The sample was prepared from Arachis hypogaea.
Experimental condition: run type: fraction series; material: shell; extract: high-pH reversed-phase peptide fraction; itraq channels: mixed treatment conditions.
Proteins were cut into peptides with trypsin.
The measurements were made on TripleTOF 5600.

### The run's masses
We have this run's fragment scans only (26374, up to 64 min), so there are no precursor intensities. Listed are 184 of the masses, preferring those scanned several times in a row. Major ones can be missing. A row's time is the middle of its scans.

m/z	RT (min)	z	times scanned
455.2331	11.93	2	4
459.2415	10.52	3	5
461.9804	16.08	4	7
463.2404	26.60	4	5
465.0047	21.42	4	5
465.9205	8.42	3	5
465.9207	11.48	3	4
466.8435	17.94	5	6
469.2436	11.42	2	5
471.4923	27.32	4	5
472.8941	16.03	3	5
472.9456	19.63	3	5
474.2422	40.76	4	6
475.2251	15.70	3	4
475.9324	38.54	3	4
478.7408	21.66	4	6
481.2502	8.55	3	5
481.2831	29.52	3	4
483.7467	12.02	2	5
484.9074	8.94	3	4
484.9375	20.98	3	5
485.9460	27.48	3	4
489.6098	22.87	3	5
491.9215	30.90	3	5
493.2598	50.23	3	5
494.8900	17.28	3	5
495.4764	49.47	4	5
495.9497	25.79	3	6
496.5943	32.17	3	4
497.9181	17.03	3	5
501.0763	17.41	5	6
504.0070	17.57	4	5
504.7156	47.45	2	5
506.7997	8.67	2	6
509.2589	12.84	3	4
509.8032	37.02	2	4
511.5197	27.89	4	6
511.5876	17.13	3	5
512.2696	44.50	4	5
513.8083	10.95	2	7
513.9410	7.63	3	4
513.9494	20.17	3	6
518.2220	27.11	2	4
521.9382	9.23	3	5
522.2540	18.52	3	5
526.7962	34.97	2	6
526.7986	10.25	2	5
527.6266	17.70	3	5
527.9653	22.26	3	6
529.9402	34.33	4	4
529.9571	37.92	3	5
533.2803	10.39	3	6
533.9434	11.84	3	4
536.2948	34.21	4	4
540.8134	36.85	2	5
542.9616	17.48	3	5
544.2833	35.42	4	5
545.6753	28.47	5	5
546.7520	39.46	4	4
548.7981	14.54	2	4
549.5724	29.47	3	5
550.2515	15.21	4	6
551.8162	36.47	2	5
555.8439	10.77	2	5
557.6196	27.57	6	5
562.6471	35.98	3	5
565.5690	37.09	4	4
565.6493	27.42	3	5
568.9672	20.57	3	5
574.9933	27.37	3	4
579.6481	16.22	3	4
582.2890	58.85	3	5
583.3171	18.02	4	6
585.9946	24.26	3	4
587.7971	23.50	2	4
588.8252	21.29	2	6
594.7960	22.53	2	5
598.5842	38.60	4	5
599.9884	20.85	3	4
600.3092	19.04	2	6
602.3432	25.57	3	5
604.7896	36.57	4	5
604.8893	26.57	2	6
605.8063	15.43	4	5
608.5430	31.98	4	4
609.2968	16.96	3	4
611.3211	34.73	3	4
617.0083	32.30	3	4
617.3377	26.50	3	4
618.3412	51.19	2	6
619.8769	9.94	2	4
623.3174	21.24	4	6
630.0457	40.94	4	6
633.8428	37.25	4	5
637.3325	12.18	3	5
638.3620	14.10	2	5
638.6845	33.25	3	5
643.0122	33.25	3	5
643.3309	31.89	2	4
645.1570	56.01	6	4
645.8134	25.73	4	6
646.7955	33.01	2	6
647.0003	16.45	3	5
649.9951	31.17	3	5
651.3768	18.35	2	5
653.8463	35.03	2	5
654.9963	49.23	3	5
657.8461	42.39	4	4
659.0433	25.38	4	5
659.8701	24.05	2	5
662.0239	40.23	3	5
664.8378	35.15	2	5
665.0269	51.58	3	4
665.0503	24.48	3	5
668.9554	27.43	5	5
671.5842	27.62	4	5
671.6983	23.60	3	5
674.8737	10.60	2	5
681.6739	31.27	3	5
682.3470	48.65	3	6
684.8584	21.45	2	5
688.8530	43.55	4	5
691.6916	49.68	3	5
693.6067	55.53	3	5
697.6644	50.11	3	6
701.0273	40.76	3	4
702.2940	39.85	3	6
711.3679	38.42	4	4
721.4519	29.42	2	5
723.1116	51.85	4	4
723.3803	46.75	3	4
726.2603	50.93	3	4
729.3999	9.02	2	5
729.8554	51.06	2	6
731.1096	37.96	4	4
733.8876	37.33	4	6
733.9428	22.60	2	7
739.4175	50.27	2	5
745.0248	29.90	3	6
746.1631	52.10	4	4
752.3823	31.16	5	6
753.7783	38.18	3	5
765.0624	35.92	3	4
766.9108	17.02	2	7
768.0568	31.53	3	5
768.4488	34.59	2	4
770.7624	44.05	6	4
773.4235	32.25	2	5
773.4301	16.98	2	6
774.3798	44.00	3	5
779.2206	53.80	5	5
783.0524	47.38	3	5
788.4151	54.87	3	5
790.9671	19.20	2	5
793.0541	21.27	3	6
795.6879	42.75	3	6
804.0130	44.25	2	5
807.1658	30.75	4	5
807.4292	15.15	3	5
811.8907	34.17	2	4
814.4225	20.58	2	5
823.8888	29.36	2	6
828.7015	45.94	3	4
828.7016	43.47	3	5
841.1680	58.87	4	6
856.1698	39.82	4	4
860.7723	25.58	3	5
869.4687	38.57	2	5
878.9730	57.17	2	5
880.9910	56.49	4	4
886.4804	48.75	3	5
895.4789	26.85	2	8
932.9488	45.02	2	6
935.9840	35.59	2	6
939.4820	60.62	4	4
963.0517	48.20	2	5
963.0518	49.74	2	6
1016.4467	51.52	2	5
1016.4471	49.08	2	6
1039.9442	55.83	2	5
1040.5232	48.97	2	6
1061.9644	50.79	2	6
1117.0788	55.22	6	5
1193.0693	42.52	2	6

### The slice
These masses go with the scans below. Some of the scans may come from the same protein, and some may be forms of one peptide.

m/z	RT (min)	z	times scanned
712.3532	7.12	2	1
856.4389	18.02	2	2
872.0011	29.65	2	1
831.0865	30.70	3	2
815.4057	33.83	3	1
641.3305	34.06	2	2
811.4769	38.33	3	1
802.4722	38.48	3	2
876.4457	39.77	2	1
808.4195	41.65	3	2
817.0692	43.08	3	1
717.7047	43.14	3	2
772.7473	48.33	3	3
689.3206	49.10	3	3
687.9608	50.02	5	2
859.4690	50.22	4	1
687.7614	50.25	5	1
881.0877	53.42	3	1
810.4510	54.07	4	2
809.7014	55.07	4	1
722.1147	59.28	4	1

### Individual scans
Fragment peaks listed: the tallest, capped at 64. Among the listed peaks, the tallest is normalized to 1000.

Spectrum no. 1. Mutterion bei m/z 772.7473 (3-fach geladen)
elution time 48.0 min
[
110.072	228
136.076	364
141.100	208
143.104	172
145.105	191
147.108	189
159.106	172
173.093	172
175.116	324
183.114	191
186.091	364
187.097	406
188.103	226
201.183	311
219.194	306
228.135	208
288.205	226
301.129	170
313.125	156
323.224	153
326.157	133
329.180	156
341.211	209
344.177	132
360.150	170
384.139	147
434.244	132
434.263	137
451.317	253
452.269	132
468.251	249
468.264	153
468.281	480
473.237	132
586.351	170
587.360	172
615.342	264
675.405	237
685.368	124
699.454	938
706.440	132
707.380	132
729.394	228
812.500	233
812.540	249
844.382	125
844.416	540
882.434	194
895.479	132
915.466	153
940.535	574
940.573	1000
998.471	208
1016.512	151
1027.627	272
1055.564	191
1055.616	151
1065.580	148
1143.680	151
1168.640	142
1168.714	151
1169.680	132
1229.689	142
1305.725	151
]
Peak assignments:
y1: 175.116
y2: 288.205
y6: 699.454
y7: 812.540
y9: 1027.627
y11: 1229.689
b1: 468.281
b2: 615.342
b3: 729.394
b4: 844.416
b5: 915.466
b6: 1016.512
b6-H2O: 998.471
a2: 587.360
imm(Y): 136.076
Top candidate: [iTRAQ8plex]-YFNDATASDSQIINLALR - 99%

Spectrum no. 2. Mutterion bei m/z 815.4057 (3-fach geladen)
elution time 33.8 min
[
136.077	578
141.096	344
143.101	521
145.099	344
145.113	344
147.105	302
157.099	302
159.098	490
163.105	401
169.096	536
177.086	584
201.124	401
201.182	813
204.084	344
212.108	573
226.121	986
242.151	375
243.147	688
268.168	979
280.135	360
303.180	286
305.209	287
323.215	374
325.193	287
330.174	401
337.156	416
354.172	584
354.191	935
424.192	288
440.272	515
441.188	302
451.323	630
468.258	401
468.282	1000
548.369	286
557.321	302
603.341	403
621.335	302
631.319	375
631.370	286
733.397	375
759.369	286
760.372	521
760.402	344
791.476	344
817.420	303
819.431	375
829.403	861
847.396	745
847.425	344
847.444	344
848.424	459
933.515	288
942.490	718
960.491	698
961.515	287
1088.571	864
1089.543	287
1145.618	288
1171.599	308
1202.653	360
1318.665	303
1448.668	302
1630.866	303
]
Peak assignments:
y2: 177.086
y6: 557.321
b1: 468.282
b3: 760.372
b4: 847.425
b5: 960.491
b6: 1088.571
b8: 1318.665
b4-H2O: 829.403
b5-H2O: 942.490
b7-H2O: 1171.599
a2: 603.341
internal PAV: 268.168
internal PQQPAV: 621.335
imm(Y): 136.077
Top candidate: [iTRAQ8plex]-YYESLQTEESPQQPAVLSA - 90%

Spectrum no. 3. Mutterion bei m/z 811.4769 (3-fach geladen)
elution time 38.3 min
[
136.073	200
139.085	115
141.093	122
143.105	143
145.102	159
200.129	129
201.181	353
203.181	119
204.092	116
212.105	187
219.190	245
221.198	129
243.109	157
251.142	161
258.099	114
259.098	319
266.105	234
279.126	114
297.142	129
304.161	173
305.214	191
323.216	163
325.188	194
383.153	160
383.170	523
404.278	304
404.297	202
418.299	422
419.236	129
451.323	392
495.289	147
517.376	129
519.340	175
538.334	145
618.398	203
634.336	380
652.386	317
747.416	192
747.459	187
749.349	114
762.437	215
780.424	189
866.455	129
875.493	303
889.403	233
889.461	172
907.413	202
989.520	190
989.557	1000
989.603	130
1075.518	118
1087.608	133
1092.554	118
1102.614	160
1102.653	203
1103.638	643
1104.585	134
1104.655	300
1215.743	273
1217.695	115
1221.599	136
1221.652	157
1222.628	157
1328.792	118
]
Peak assignments:
y1: 451.323
y3: 652.386
y8: 1217.695
b1: 418.299
b2: 519.340
b4: 747.459
b6: 989.557
b7: 1102.653
b8: 1215.743
b9: 1328.792
y4-H2O: 762.437
y6-H2O++: 495.289
y7-NH3: 1087.608
internal IPN: 325.188
tag ion: 305.214
Top candidate: [iTRAQ8plex]-LTVEQNIIIPNIQNSK[iTRAQ8plex] - 99%

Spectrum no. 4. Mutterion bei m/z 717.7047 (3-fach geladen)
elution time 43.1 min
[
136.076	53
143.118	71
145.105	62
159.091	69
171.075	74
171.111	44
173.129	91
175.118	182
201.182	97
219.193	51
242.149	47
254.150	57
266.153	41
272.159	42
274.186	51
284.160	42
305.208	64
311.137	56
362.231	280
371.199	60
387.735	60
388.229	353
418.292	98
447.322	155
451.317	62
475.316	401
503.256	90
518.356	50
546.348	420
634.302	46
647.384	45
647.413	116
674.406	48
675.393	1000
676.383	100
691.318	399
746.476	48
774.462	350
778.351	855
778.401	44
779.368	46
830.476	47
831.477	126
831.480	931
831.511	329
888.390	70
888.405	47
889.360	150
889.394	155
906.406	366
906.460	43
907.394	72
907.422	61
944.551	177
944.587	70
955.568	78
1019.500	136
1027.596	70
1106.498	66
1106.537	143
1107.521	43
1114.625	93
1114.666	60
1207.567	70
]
Peak assignments:
y1: 175.118
y2: 274.186
y3: 388.229
y4: 503.256
y5: 634.302
y6: 691.318
y7: 778.351
y8: 906.406
y9: 1019.500
y10: 1106.537
y11: 1207.567
b1: 362.231
b2: 475.316
b3: 546.348
b4: 675.393
b5: 774.462
b6: 831.480
b7: 944.587
y3-NH3: 371.199
y8-H2O: 888.405
y8-NH3: 889.394
b8-H2O: 1027.596
b9-H2O: 1114.625
a2: 447.322
a3: 518.356
internal GL-CO: 143.118
internal GL: 171.111
internal LQ: 242.149
internal GLT-H2O: 254.150
internal GLT: 272.159
Top candidate: [iTRAQ8plex]-GLAEVGLTSLQSGMDNVR - 99%

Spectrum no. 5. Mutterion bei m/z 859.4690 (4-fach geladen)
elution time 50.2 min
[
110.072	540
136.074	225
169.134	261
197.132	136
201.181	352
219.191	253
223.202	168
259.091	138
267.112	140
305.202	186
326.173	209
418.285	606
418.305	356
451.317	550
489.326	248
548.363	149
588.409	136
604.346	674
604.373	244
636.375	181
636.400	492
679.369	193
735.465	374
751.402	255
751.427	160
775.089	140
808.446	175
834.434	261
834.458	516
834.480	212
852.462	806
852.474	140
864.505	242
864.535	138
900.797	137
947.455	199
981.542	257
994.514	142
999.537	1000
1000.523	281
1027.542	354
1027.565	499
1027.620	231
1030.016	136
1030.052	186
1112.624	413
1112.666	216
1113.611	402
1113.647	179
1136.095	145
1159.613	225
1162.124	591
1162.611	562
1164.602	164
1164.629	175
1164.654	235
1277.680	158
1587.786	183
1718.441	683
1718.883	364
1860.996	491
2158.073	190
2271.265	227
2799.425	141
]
Peak assignments:
y1: 451.317
y3: 636.400
y4: 735.465
y5: 864.505
y6: 1027.565
y7: 1164.629
y14: 1860.996
y17++: 1113.611
y18++: 1162.124
y18+++: 775.089
b1: 418.305
b2: 489.326
b3: 604.373
b4: 751.427
b5: 852.474
b6: 999.537
b7: 1112.624
b16++: 1030.052
b18: 2271.265
b21+++: 900.797
b22: 2799.425
b5-H2O: 834.458
b6-H2O: 981.542
b20-NH3++: 1277.680
imm(H): 110.072
imm(Y): 136.074
Top candidate: [iTRAQ8plex]-IADFTFIPVEHGEGLQVLHYEVGQK[iTRAQ8plex] - 99%

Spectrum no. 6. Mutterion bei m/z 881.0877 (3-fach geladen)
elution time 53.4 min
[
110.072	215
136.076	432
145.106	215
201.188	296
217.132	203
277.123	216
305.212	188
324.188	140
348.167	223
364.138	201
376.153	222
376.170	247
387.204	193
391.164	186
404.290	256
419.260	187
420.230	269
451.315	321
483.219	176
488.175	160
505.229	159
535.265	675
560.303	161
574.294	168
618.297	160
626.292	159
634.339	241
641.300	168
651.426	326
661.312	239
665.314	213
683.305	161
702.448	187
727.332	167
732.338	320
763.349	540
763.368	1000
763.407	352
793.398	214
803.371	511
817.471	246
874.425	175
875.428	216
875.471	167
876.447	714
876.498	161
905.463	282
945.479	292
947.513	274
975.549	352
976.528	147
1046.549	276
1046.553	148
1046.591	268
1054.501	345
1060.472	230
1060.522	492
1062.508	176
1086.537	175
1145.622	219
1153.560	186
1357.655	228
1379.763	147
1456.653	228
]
Peak assignments:
b1: 420.230
b2: 535.265
b3: 634.339
b4: 763.368
b5: 876.447
b7: 1046.553
b8: 1145.622
b10-NH3: 1357.655
internal PFITT: 560.303
imm(Y): 136.076
Top candidate: [iTRAQ8plex]-DDVELVAVNDPFITTDYM[Oxidation]TY - 75%

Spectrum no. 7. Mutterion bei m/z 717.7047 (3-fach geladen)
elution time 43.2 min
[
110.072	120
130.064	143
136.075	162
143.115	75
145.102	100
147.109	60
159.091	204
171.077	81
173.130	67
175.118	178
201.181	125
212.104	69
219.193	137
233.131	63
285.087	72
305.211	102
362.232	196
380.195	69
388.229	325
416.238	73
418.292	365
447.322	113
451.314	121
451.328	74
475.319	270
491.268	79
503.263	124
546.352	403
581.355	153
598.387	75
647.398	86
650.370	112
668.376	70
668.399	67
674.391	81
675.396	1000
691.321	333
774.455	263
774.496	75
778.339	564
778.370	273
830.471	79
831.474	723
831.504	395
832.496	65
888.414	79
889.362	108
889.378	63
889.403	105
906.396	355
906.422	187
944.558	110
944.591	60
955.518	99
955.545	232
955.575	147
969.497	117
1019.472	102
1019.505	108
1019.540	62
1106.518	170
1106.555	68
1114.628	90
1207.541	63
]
Same precursor as scan 4 and at about the same time. The peaks in common include that scan's y1, y3, y4, y6, y7, y8, y9 and y10.
Peak assignments:
y1: 175.118
y3: 388.229
y4: 503.263
y6: 691.321
y7: 778.339
y8: 906.422
y9: 1019.505
y10: 1106.518
b1: 362.232
b2: 475.319
b3: 546.352
b4: 675.396
b5: 774.455
b6: 831.474
b7: 944.558
y8-H2O: 888.414
y8-NH3: 889.378
b9-H2O: 1114.628
a2: 447.322
a4: 647.398
tag ion: 305.211
Top candidate: [iTRAQ8plex]-GLAEVGLTSLQSGMDNVR - 99%

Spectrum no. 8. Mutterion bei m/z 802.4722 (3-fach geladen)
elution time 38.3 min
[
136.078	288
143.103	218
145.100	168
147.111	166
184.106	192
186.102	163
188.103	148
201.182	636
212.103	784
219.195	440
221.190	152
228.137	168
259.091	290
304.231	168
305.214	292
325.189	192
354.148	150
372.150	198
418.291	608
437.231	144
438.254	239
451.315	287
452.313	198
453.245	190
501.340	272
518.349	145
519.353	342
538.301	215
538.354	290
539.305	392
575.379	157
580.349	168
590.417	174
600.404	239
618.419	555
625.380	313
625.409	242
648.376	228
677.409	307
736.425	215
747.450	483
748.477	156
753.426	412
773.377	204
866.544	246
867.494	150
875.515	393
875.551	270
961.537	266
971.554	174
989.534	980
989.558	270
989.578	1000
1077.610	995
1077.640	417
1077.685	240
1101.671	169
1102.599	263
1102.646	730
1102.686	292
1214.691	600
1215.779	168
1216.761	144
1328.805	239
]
Peak assignments:
y1: 451.315
y2: 538.354
y3: 625.380
y7: 1077.610
y7++: 539.305
b1: 418.291
b2: 519.353
b3: 618.419
b4: 747.450
b5: 875.515
b6: 989.558
b7: 1102.646
b9: 1328.805
y4-NH3: 736.425
b2-H2O: 501.340
b3-H2O: 600.404
b6-H2O: 971.554
a3: 590.417
internal IPN: 325.189
internal EQN: 372.150
internal PNIQ: 453.245
tag ion: 305.214
Top candidate: [iTRAQ8plex]-LTVEQNIIIPNIQSSK[iTRAQ8plex] - 99%

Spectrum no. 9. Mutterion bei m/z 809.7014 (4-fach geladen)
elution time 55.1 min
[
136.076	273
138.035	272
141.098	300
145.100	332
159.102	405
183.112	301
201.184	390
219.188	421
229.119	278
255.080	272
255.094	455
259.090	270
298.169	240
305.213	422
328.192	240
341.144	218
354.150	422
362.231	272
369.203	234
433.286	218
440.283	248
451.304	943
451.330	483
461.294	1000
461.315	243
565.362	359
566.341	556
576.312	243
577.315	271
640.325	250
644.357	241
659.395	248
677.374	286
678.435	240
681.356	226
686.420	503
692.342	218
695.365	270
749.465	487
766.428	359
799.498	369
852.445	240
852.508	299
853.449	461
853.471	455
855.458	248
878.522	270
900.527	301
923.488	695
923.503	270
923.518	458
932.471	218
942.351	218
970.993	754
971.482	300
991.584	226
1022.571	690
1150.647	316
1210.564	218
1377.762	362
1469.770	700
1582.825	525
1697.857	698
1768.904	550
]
Peak assignments:
y2: 565.362
y3: 678.435
y5: 878.522
y10++: 659.395
b6: 923.518
b7: 1022.571
a2: 461.294
imm(Y): 136.076
tag ion: 305.213
Top candidate: [iTRAQ8plex]-SPSLYAVELINEPLSPGATLEALNK[iTRAQ8plex] isolated at M+1 - 65%; alternatively [iTRAQ8plex]-SPSLYAVELIN[Deamidated]EPLSPGATLEALNK[iTRAQ8plex] - 15%
Either deamidation, or the instrument picked a heavier isotope.

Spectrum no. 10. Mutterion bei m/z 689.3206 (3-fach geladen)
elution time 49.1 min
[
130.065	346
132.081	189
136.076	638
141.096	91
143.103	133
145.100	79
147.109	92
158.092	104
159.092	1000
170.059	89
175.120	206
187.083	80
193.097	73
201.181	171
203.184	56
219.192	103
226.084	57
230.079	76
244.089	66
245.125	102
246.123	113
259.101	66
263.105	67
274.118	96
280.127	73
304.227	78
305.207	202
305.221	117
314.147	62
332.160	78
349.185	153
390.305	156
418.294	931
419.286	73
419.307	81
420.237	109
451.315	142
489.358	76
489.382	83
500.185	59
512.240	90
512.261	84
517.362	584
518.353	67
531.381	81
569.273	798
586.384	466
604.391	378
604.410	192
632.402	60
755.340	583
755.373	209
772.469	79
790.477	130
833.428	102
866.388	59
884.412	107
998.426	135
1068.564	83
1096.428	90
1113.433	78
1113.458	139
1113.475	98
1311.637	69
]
Peak assignments:
y1: 175.120
y3: 349.185
y4: 512.240
y5: 569.273
y6: 755.340
y8: 998.426
y9: 1113.458
b1: 418.294
b2: 517.362
b3: 604.391
b4: 790.477
b6: 1068.564
b8: 1311.637
y1-NH3: 158.092
y2-NH3: 245.125
y3-NH3: 332.160
y7-H2O: 866.388
y9-NH3: 1096.428
b3-H2O: 586.384
b4-H2O: 772.469
a1: 390.305
a2: 489.358
internal SW-CO: 246.123
internal SW: 274.118
imm(Y): 136.076
imm(W): 159.092
Top candidate: [iTRAQ8plex]-LVSWYDNEWGYSSR - 99%

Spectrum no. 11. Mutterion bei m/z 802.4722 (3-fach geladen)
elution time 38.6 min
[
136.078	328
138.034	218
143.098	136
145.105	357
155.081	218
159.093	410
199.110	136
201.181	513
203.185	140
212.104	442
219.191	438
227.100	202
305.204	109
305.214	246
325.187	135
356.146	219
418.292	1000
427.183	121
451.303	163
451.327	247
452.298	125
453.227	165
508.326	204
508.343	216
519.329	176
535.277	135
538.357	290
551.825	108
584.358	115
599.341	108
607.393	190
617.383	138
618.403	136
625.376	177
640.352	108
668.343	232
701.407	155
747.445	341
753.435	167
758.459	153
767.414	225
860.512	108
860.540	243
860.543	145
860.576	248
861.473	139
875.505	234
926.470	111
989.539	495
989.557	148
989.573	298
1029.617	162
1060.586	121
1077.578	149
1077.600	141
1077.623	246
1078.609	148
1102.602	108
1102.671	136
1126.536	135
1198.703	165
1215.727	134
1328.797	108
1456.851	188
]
The same precursor as scan 8 and at about the same time. The peaks in common include scan 8's b4, b5, b6, b9, y1, y2, y3 and y7.
Peak assignments:
y1: 451.327
y2: 538.357
y3: 625.376
y4: 753.435
y7: 1077.623
b1: 418.292
b3: 618.403
b4: 747.445
b5: 875.505
b6: 989.557
b8: 1215.727
b9: 1328.797
y7-NH3: 1060.586
b8-NH3: 1198.703
internal IPN: 325.187
Top candidate: [iTRAQ8plex]-LTVEQNIIIPNIQSSK[iTRAQ8plex] - 99%

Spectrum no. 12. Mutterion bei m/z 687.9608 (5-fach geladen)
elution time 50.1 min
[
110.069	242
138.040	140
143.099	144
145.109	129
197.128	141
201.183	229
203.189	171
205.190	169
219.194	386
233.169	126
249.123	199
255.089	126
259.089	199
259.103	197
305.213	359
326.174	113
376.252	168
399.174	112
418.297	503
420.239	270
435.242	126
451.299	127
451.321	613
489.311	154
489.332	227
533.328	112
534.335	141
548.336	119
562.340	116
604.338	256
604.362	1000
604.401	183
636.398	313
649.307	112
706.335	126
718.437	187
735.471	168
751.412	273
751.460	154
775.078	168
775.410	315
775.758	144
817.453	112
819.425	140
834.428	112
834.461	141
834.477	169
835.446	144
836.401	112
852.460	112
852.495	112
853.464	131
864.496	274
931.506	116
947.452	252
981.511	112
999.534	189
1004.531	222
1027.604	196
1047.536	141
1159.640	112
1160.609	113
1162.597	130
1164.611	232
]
Compared with scan 5, the neutral mass is about 0.92 Da heavier. The peaks in common include that scan's b2, b3, b6, y1, y3, y4, y5 and y7. Shifted by that mass, divided by the ion's charge: scan 5's y18++ to 1162.597, y18+++ to 775.410.
Peak assignments:
y1: 451.321
y3: 636.398
y4: 735.471
y5: 864.496
y7: 1164.611
y14++: 931.506
y18++: 1162.597
y18+++: 775.410
b1: 418.297
b2: 489.332
b3: 604.362
b6: 999.534
y2-NH3: 562.340
y4-NH3: 718.437
b5-H2O: 834.461
imm(H): 110.069
tag ion: 305.213
Top candidate: [iTRAQ8plex]-IADFTFIPVEHGEGLQ[Deamidated]VLHYEVGQK[iTRAQ8plex] - 55%; alternatively [iTRAQ8plex]-IADFTFIPVEHGEGLQVLHYEVGQK[iTRAQ8plex] isolated at M+1 - 25%
Either deamidation, or the instrument picked a heavier isotope.

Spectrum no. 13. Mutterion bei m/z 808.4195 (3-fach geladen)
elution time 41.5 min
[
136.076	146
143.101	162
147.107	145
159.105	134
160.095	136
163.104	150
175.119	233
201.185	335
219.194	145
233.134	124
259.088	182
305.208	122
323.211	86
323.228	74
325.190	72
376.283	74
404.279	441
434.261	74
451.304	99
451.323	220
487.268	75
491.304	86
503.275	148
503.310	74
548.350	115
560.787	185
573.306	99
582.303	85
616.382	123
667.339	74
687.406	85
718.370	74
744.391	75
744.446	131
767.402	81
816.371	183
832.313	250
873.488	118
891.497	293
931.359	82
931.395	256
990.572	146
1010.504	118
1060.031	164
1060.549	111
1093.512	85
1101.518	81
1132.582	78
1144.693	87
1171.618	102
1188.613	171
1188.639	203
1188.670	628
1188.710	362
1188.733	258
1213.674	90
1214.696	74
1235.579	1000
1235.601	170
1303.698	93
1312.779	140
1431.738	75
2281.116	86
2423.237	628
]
Peak assignments:
y1: 175.119
y6: 616.382
y7: 744.446
y8: 891.497
y9: 990.572
y11: 1188.670
y12: 1303.698
y18++: 1010.504
b1: 404.279
b2: 491.304
b6++: 503.275
b7++: 560.787
b8: 1235.601
y9-NH3++: 487.268
b5-NH3: 873.488
a1: 376.283
internal PTVFQ: 573.306
Top candidate: [iTRAQ8plex]-VSGWRDDDPTVFQLTIGGR - 99%

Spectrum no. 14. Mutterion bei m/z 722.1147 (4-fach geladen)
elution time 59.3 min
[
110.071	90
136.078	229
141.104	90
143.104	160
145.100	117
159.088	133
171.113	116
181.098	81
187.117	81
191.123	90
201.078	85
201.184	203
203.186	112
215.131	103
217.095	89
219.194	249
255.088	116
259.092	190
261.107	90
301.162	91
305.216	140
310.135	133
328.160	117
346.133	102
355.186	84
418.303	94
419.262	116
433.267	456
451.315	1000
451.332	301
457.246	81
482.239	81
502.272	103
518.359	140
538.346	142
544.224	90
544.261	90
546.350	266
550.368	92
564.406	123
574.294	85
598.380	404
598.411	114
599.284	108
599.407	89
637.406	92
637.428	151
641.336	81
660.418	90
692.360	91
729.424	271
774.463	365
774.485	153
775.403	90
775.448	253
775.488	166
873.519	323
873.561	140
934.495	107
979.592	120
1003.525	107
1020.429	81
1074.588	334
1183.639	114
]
Peak assignments:
y1: 451.315
y2: 598.380
y3: 729.424
b1: 433.267
b2: 546.350
b4: 774.463
b5: 873.519
b8-NH3: 1183.639
a2: 518.359
Top candidate: [iTRAQ8plex]-QLIDVPTEFSEEMSFVMFK[iTRAQ8plex] - 90%

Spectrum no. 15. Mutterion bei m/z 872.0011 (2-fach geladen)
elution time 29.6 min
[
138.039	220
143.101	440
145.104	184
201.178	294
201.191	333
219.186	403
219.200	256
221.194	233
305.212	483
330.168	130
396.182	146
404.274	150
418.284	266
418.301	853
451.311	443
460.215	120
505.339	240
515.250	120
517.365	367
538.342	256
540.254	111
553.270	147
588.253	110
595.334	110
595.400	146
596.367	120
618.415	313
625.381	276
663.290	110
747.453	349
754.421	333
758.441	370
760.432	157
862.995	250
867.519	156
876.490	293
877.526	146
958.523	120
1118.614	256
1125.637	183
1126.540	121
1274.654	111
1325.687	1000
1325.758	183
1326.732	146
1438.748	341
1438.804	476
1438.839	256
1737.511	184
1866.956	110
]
Peak assignments:
y1: 451.311
y2: 538.342
y3: 625.381
y4: 754.421
y5: 867.519
y9: 1325.687
b1: 418.301
b3: 618.415
b4: 747.453
b5: 876.490
b7: 1118.614
b9-H2O: 1274.654
prec-H2O++: 862.995
tag ion: 305.212
Top candidate: [iTRAQ8plex]-ISLEEIESSK[iTRAQ8plex] - 99%

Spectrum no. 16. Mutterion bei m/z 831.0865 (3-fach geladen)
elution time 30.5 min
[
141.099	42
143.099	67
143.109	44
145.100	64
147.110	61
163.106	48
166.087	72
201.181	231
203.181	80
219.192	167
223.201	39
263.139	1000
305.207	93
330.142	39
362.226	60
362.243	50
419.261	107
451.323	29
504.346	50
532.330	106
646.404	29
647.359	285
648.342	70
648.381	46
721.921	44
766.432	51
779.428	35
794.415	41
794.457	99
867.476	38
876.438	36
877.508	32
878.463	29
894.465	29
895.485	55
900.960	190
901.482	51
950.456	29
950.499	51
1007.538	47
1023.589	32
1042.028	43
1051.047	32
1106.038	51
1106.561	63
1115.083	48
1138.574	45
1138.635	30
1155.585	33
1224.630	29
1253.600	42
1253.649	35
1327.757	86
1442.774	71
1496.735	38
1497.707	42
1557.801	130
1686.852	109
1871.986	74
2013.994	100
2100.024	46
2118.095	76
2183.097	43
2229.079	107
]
Peak assignments:
y1: 166.087
y2: 263.139
b2: 419.261
b3: 532.330
b4: 647.359
b6: 895.485
b7: 1327.757
b8++: 721.921
b9++: 779.428
b10: 1686.852
b11++: 900.960
b12++: 950.499
b13: 2013.994
b13++: 1007.538
b14++: 1051.047
b15++: 1115.083
b14-H2O++: 1042.028
b15-NH3++: 1106.561
a3: 504.346
internal NSQ: 330.142
Top candidate: [iTRAQ8plex]-GGLDFTK[iTRAQ8plex]DDENVNSQPF - 99%

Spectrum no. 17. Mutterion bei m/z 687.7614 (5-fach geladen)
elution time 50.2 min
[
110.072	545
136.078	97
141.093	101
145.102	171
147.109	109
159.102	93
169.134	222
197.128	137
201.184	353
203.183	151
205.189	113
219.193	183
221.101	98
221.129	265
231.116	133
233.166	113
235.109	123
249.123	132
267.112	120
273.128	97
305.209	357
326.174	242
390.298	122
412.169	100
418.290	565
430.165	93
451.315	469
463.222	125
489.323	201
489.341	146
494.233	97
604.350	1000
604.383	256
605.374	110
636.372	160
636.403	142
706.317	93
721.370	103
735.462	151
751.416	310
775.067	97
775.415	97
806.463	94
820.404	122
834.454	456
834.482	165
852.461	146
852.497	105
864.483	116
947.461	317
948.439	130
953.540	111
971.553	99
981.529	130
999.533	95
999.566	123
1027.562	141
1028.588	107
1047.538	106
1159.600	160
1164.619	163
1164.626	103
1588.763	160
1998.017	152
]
Same neutral mass as scan 5, at another charge and at about the same time. Recurring here: that scan's b4, b5, b6, y1, y3, y4, y6 and y7.
Peak assignments:
y1: 451.315
y3: 636.403
y4: 735.462
y6: 1027.562
y7: 1164.626
y15: 1998.017
y18+++: 775.067
b1: 418.290
b2: 489.341
b3: 604.350
b4: 751.416
b5: 852.461
b6: 999.533
b5-H2O: 834.454
b6-H2O: 981.529
a1: 390.298
internal HYE: 430.165
internal PVEH: 463.222
imm(H): 110.072
imm(Y): 136.078
tag ion: 305.209
Top candidate: [iTRAQ8plex]-IADFTFIPVEHGEGLQVLHYEVGQK[iTRAQ8plex] - 90%

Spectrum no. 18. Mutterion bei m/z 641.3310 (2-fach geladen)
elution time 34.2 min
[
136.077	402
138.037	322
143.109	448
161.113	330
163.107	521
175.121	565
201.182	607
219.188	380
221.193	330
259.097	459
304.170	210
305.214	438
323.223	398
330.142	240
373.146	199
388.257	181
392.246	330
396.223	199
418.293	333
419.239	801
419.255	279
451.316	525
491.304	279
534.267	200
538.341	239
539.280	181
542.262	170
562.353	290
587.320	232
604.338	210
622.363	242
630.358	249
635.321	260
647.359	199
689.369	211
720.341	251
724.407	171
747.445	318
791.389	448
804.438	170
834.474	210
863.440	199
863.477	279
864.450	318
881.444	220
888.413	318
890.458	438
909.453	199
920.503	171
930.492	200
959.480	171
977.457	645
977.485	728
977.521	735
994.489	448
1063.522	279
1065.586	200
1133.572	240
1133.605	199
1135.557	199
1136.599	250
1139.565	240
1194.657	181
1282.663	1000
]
Peak assignments:
y1: 175.121
y3: 419.239
y4: 534.267
y5: 720.341
y6: 791.389
y7: 890.458
b1: 392.246
b2: 491.304
b3: 562.353
b5: 863.440
b6: 994.489
internal AWD: 373.146
Top candidate: [iTRAQ8plex]-SVAWDMLR - 99%

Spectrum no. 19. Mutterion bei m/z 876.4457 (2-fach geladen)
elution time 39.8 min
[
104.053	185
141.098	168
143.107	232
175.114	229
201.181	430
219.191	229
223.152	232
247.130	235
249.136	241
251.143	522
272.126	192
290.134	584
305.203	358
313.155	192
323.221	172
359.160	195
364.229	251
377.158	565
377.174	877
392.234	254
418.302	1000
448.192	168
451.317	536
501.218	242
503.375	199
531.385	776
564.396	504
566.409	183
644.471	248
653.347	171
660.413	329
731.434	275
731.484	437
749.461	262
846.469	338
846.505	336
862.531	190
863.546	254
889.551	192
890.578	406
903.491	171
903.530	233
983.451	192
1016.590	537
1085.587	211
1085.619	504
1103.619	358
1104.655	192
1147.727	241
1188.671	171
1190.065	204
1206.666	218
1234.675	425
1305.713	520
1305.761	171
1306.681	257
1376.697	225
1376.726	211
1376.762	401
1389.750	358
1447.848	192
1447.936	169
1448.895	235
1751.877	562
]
Peak assignments:
b1: 418.302
b2: 531.385
b3: 660.413
b6: 903.491
b7: 1016.590
b8: 1103.619
b9: 1234.675
b10: 1305.713
b11: 1376.726
y3-NH3: 272.126
y4-NH3: 359.160
b8-H2O: 1085.619
a9: 1206.666
imm(M): 104.053
Top candidate: [iTRAQ8plex]-LIEAN[Deamidated]GLSMAASNGV - 95%

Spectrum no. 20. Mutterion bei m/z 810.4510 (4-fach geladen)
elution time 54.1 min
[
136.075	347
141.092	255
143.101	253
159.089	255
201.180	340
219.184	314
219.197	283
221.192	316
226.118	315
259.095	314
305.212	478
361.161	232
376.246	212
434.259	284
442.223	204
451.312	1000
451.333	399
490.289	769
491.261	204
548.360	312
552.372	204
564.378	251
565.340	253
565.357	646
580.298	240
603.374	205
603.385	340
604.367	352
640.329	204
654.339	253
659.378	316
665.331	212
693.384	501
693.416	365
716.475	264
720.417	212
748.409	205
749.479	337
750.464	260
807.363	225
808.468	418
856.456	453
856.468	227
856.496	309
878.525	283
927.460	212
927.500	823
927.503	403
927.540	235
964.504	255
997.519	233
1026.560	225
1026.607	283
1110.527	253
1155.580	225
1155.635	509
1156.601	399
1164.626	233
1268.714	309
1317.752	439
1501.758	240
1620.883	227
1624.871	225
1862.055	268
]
Peak assignments:
y1: 451.312
y2: 565.357
y4: 749.479
y5: 878.525
y10: 1317.752
y10++: 659.378
b4: 693.416
b5: 856.468
b6: 927.503
b7: 1026.560
b8: 1155.635
b9: 1268.714
b12: 1624.871
internal PGA: 226.118
imm(Y): 136.075
tag ion: 305.212
Top candidate: [iTRAQ8plex]-STSLYAVELINEPLSPGATLEALNK[iTRAQ8plex] - 99%

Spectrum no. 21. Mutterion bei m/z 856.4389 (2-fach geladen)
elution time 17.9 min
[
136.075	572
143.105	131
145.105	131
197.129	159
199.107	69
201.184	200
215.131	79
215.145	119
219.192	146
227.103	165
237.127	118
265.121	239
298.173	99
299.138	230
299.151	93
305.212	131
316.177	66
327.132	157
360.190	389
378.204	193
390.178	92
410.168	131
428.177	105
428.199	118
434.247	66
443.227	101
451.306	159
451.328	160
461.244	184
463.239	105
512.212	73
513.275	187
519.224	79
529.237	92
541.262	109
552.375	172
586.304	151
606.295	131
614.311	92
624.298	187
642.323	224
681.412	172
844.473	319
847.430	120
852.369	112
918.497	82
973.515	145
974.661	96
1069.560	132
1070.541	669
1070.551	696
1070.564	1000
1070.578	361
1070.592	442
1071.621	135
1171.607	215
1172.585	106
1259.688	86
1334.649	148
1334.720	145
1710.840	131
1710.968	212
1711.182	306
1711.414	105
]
Peak assignments:
y2: 552.375
y3: 681.412
y4: 844.473
y5: 973.515
y6: 1070.564
y7: 1171.607
y7++: 586.304
b3: 378.204
b4: 541.262
b5: 642.323
b2-H2O: 197.129
b3-H2O: 360.190
b5-H2O: 624.298
a4: 513.275
prec-H2O++: 847.430
imm(Y): 136.075
tag ion: 305.212
Top candidate: LTYYTPEYETK[iTRAQ8plex] - 99%

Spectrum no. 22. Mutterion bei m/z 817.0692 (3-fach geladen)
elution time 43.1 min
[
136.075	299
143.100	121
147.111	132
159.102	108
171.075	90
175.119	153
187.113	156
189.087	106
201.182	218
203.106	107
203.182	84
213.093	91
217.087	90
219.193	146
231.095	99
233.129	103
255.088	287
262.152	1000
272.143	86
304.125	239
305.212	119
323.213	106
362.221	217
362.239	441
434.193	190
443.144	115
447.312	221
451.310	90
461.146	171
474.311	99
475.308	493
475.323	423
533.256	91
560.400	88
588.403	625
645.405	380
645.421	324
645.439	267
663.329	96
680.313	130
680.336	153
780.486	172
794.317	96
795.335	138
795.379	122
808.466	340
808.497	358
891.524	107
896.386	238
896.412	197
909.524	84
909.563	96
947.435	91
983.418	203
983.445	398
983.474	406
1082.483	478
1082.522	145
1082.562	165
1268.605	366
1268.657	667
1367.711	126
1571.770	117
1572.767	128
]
Peak assignments:
y1: 175.119
y2: 262.152
y4: 434.193
y6: 680.336
y7: 795.379
y8: 896.412
y9: 983.445
y10: 1082.522
b1: 362.239
b2: 475.323
b3: 588.403
b4: 645.421
b5: 808.497
b6: 909.524
b10: 1367.711
y10-NH3++: 533.256
b6-H2O: 891.524
a3: 560.400
imm(Y): 136.075
tag ion: 305.212
Top candidate: [iTRAQ8plex]-GILGYTEDDVVSTDFVGDSR - 99%

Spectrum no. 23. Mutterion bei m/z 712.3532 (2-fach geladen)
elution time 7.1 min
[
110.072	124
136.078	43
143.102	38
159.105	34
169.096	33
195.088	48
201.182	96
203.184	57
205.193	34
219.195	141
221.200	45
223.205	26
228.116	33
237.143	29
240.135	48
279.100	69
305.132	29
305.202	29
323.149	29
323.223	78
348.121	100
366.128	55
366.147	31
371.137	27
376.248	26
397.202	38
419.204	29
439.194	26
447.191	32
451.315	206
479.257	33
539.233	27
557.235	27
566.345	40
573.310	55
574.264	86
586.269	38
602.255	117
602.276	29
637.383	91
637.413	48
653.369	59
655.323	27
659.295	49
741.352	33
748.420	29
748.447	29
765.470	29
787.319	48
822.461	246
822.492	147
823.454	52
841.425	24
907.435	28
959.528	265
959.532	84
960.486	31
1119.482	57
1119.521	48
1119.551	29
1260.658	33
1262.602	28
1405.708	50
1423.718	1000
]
Peak assignments:
y1: 451.315
y5: 959.532
y8: 1260.658
b2: 279.100
b3: 366.128
b5: 602.255
y3-NH3: 748.420
b3-H2O: 348.121
b4-H2O: 447.191
a5: 574.264
prec: 1423.718
internal DSVH: 439.194
imm(H): 110.072
imm(Y): 136.078
Top candidate: YDSVHGQWK[iTRAQ8plex] - 99%

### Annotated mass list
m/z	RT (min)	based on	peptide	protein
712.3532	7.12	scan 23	YDSVHGQWK[iTRAQ8plex]	Glyceraldehyde-3-phosphate dehydrogenase (A0A444XWG6)
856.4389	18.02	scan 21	LTYYTPEYETK[iTRAQ8plex]	rbcL
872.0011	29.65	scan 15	[iTRAQ8plex]-ISLEEIESSK[iTRAQ8plex]	Ferredoxin--nitrite reductase, chloroplastic (A0A444X377)
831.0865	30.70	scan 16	[iTRAQ8plex]-GGLDFTK[iTRAQ8plex]DDENVNSQPF	rbcL
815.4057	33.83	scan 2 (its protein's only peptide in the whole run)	[iTRAQ8plex]-YYESLQTEESPQQPAVLSA	sulfate adenylyltransferase (A0A445DB21) (rests on one peptide)
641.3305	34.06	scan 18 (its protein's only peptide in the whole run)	[iTRAQ8plex]-SVAWDMLR	Leucine carboxyl methyltransferase 1 homolog (A0A445DC48) (rests on one peptide)
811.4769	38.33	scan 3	[iTRAQ8plex]-LTVEQNIIIPNIQNSK[iTRAQ8plex]	a variant or close relative of Ferredoxin--nitrite reductase, chloroplastic (A0A444X377)
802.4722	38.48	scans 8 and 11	[iTRAQ8plex]-LTVEQNIIIPNIQSSK[iTRAQ8plex]	Ferredoxin--nitrite reductase, chloroplastic (A0A444X377)
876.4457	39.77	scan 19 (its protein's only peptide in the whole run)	[iTRAQ8plex]-LIEAN[Deamidated]GLSMAASNGV	NBP35 (rests on one peptide)
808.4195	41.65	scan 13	[iTRAQ8plex]-VSGWRDDDPTVFQLTIGGR	Uncharacterized protein (A0A445CE79)
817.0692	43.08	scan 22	[iTRAQ8plex]-GILGYTEDDVVSTDFVGDSR	Glyceraldehyde-3-phosphate dehydrogenase (A0A444XWG6)
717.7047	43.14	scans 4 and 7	[iTRAQ8plex]-GLAEVGLTSLQSGMDNVR	Ferredoxin--nitrite reductase, chloroplastic (A0A444X377)
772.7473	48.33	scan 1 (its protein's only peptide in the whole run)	[iTRAQ8plex]-YFNDATASDSQIINLALR	isoflavone 7-O-methyltransferase (A0A445C0Y9) (rests on one peptide)
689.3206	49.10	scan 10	[iTRAQ8plex]-LVSWYDNEWGYSSR	a variant or close relative of Glyceraldehyde-3-phosphate dehydrogenase (A0A444XWG6)
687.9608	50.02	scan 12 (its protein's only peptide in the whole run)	[iTRAQ8plex]-IADFTFIPVEHGEGLQ[Deamidated]VLHYEVGQK[iTRAQ8plex] (uncertain)	procollagen-proline 4-dioxygenase (A0A444WUM2), if the peptide is right (rests on one peptide)
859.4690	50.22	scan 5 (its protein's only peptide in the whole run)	[iTRAQ8plex]-IADFTFIPVEHGEGLQVLHYEVGQK[iTRAQ8plex]	procollagen-proline 4-dioxygenase (A0A444WUM2) (rests on one peptide)
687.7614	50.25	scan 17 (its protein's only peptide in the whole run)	[iTRAQ8plex]-IADFTFIPVEHGEGLQVLHYEVGQK[iTRAQ8plex]	procollagen-proline 4-dioxygenase (A0A444WUM2) (rests on one peptide)
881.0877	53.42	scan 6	[iTRAQ8plex]-DDVELVAVNDPFITTDYM[Oxidation]TY (uncertain)	Glyceraldehyde-3-phosphate dehydrogenase (A0A444XWG6), if the peptide is right
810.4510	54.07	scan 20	[iTRAQ8plex]-STSLYAVELINEPLSPGATLEALNK[iTRAQ8plex]	Uncharacterized protein (A0A445CE79)
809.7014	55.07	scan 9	[iTRAQ8plex]-SPSLYAVELINEPLSPGATLEALNK[iTRAQ8plex] isolated at M+1 (uncertain)	a variant or close relative of Uncharacterized protein (A0A445CE79), if the peptide is right
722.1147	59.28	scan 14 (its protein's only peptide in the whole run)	[iTRAQ8plex]-QLIDVPTEFSEEMSFVMFK[iTRAQ8plex]	histone acetyltransferase (A0A445DQM7) (rests on one peptide)

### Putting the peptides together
- Scans 3, 4, 7, 8, 11 and 15: 4 peptides of Ferredoxin--nitrite reductase, chloroplastic (Ahy_B10g103087, A0A444X377) or of its close relatives.
- Scans 10, 22 and 23: 3 peptides of Glyceraldehyde-3-phosphate dehydrogenase (Ahy_B08g088981, A0A444XWG6) or of its close relatives. Scan 6 may belong here too.
- Scans 13 and 20: 2 peptides of Uncharacterized protein (Ahy_A07g035610, A0A445CE79). These scans cover residues 180-198 and 332-356 of its 505 residues. Scan 9 may belong here too.
- Scans 16 and 21: 2 peptides of Ribulose bisphosphate carboxylase large chain (rbcL, A0A191UJ50). These scans cover residues 22-32 and 195-211 of its 475 residues.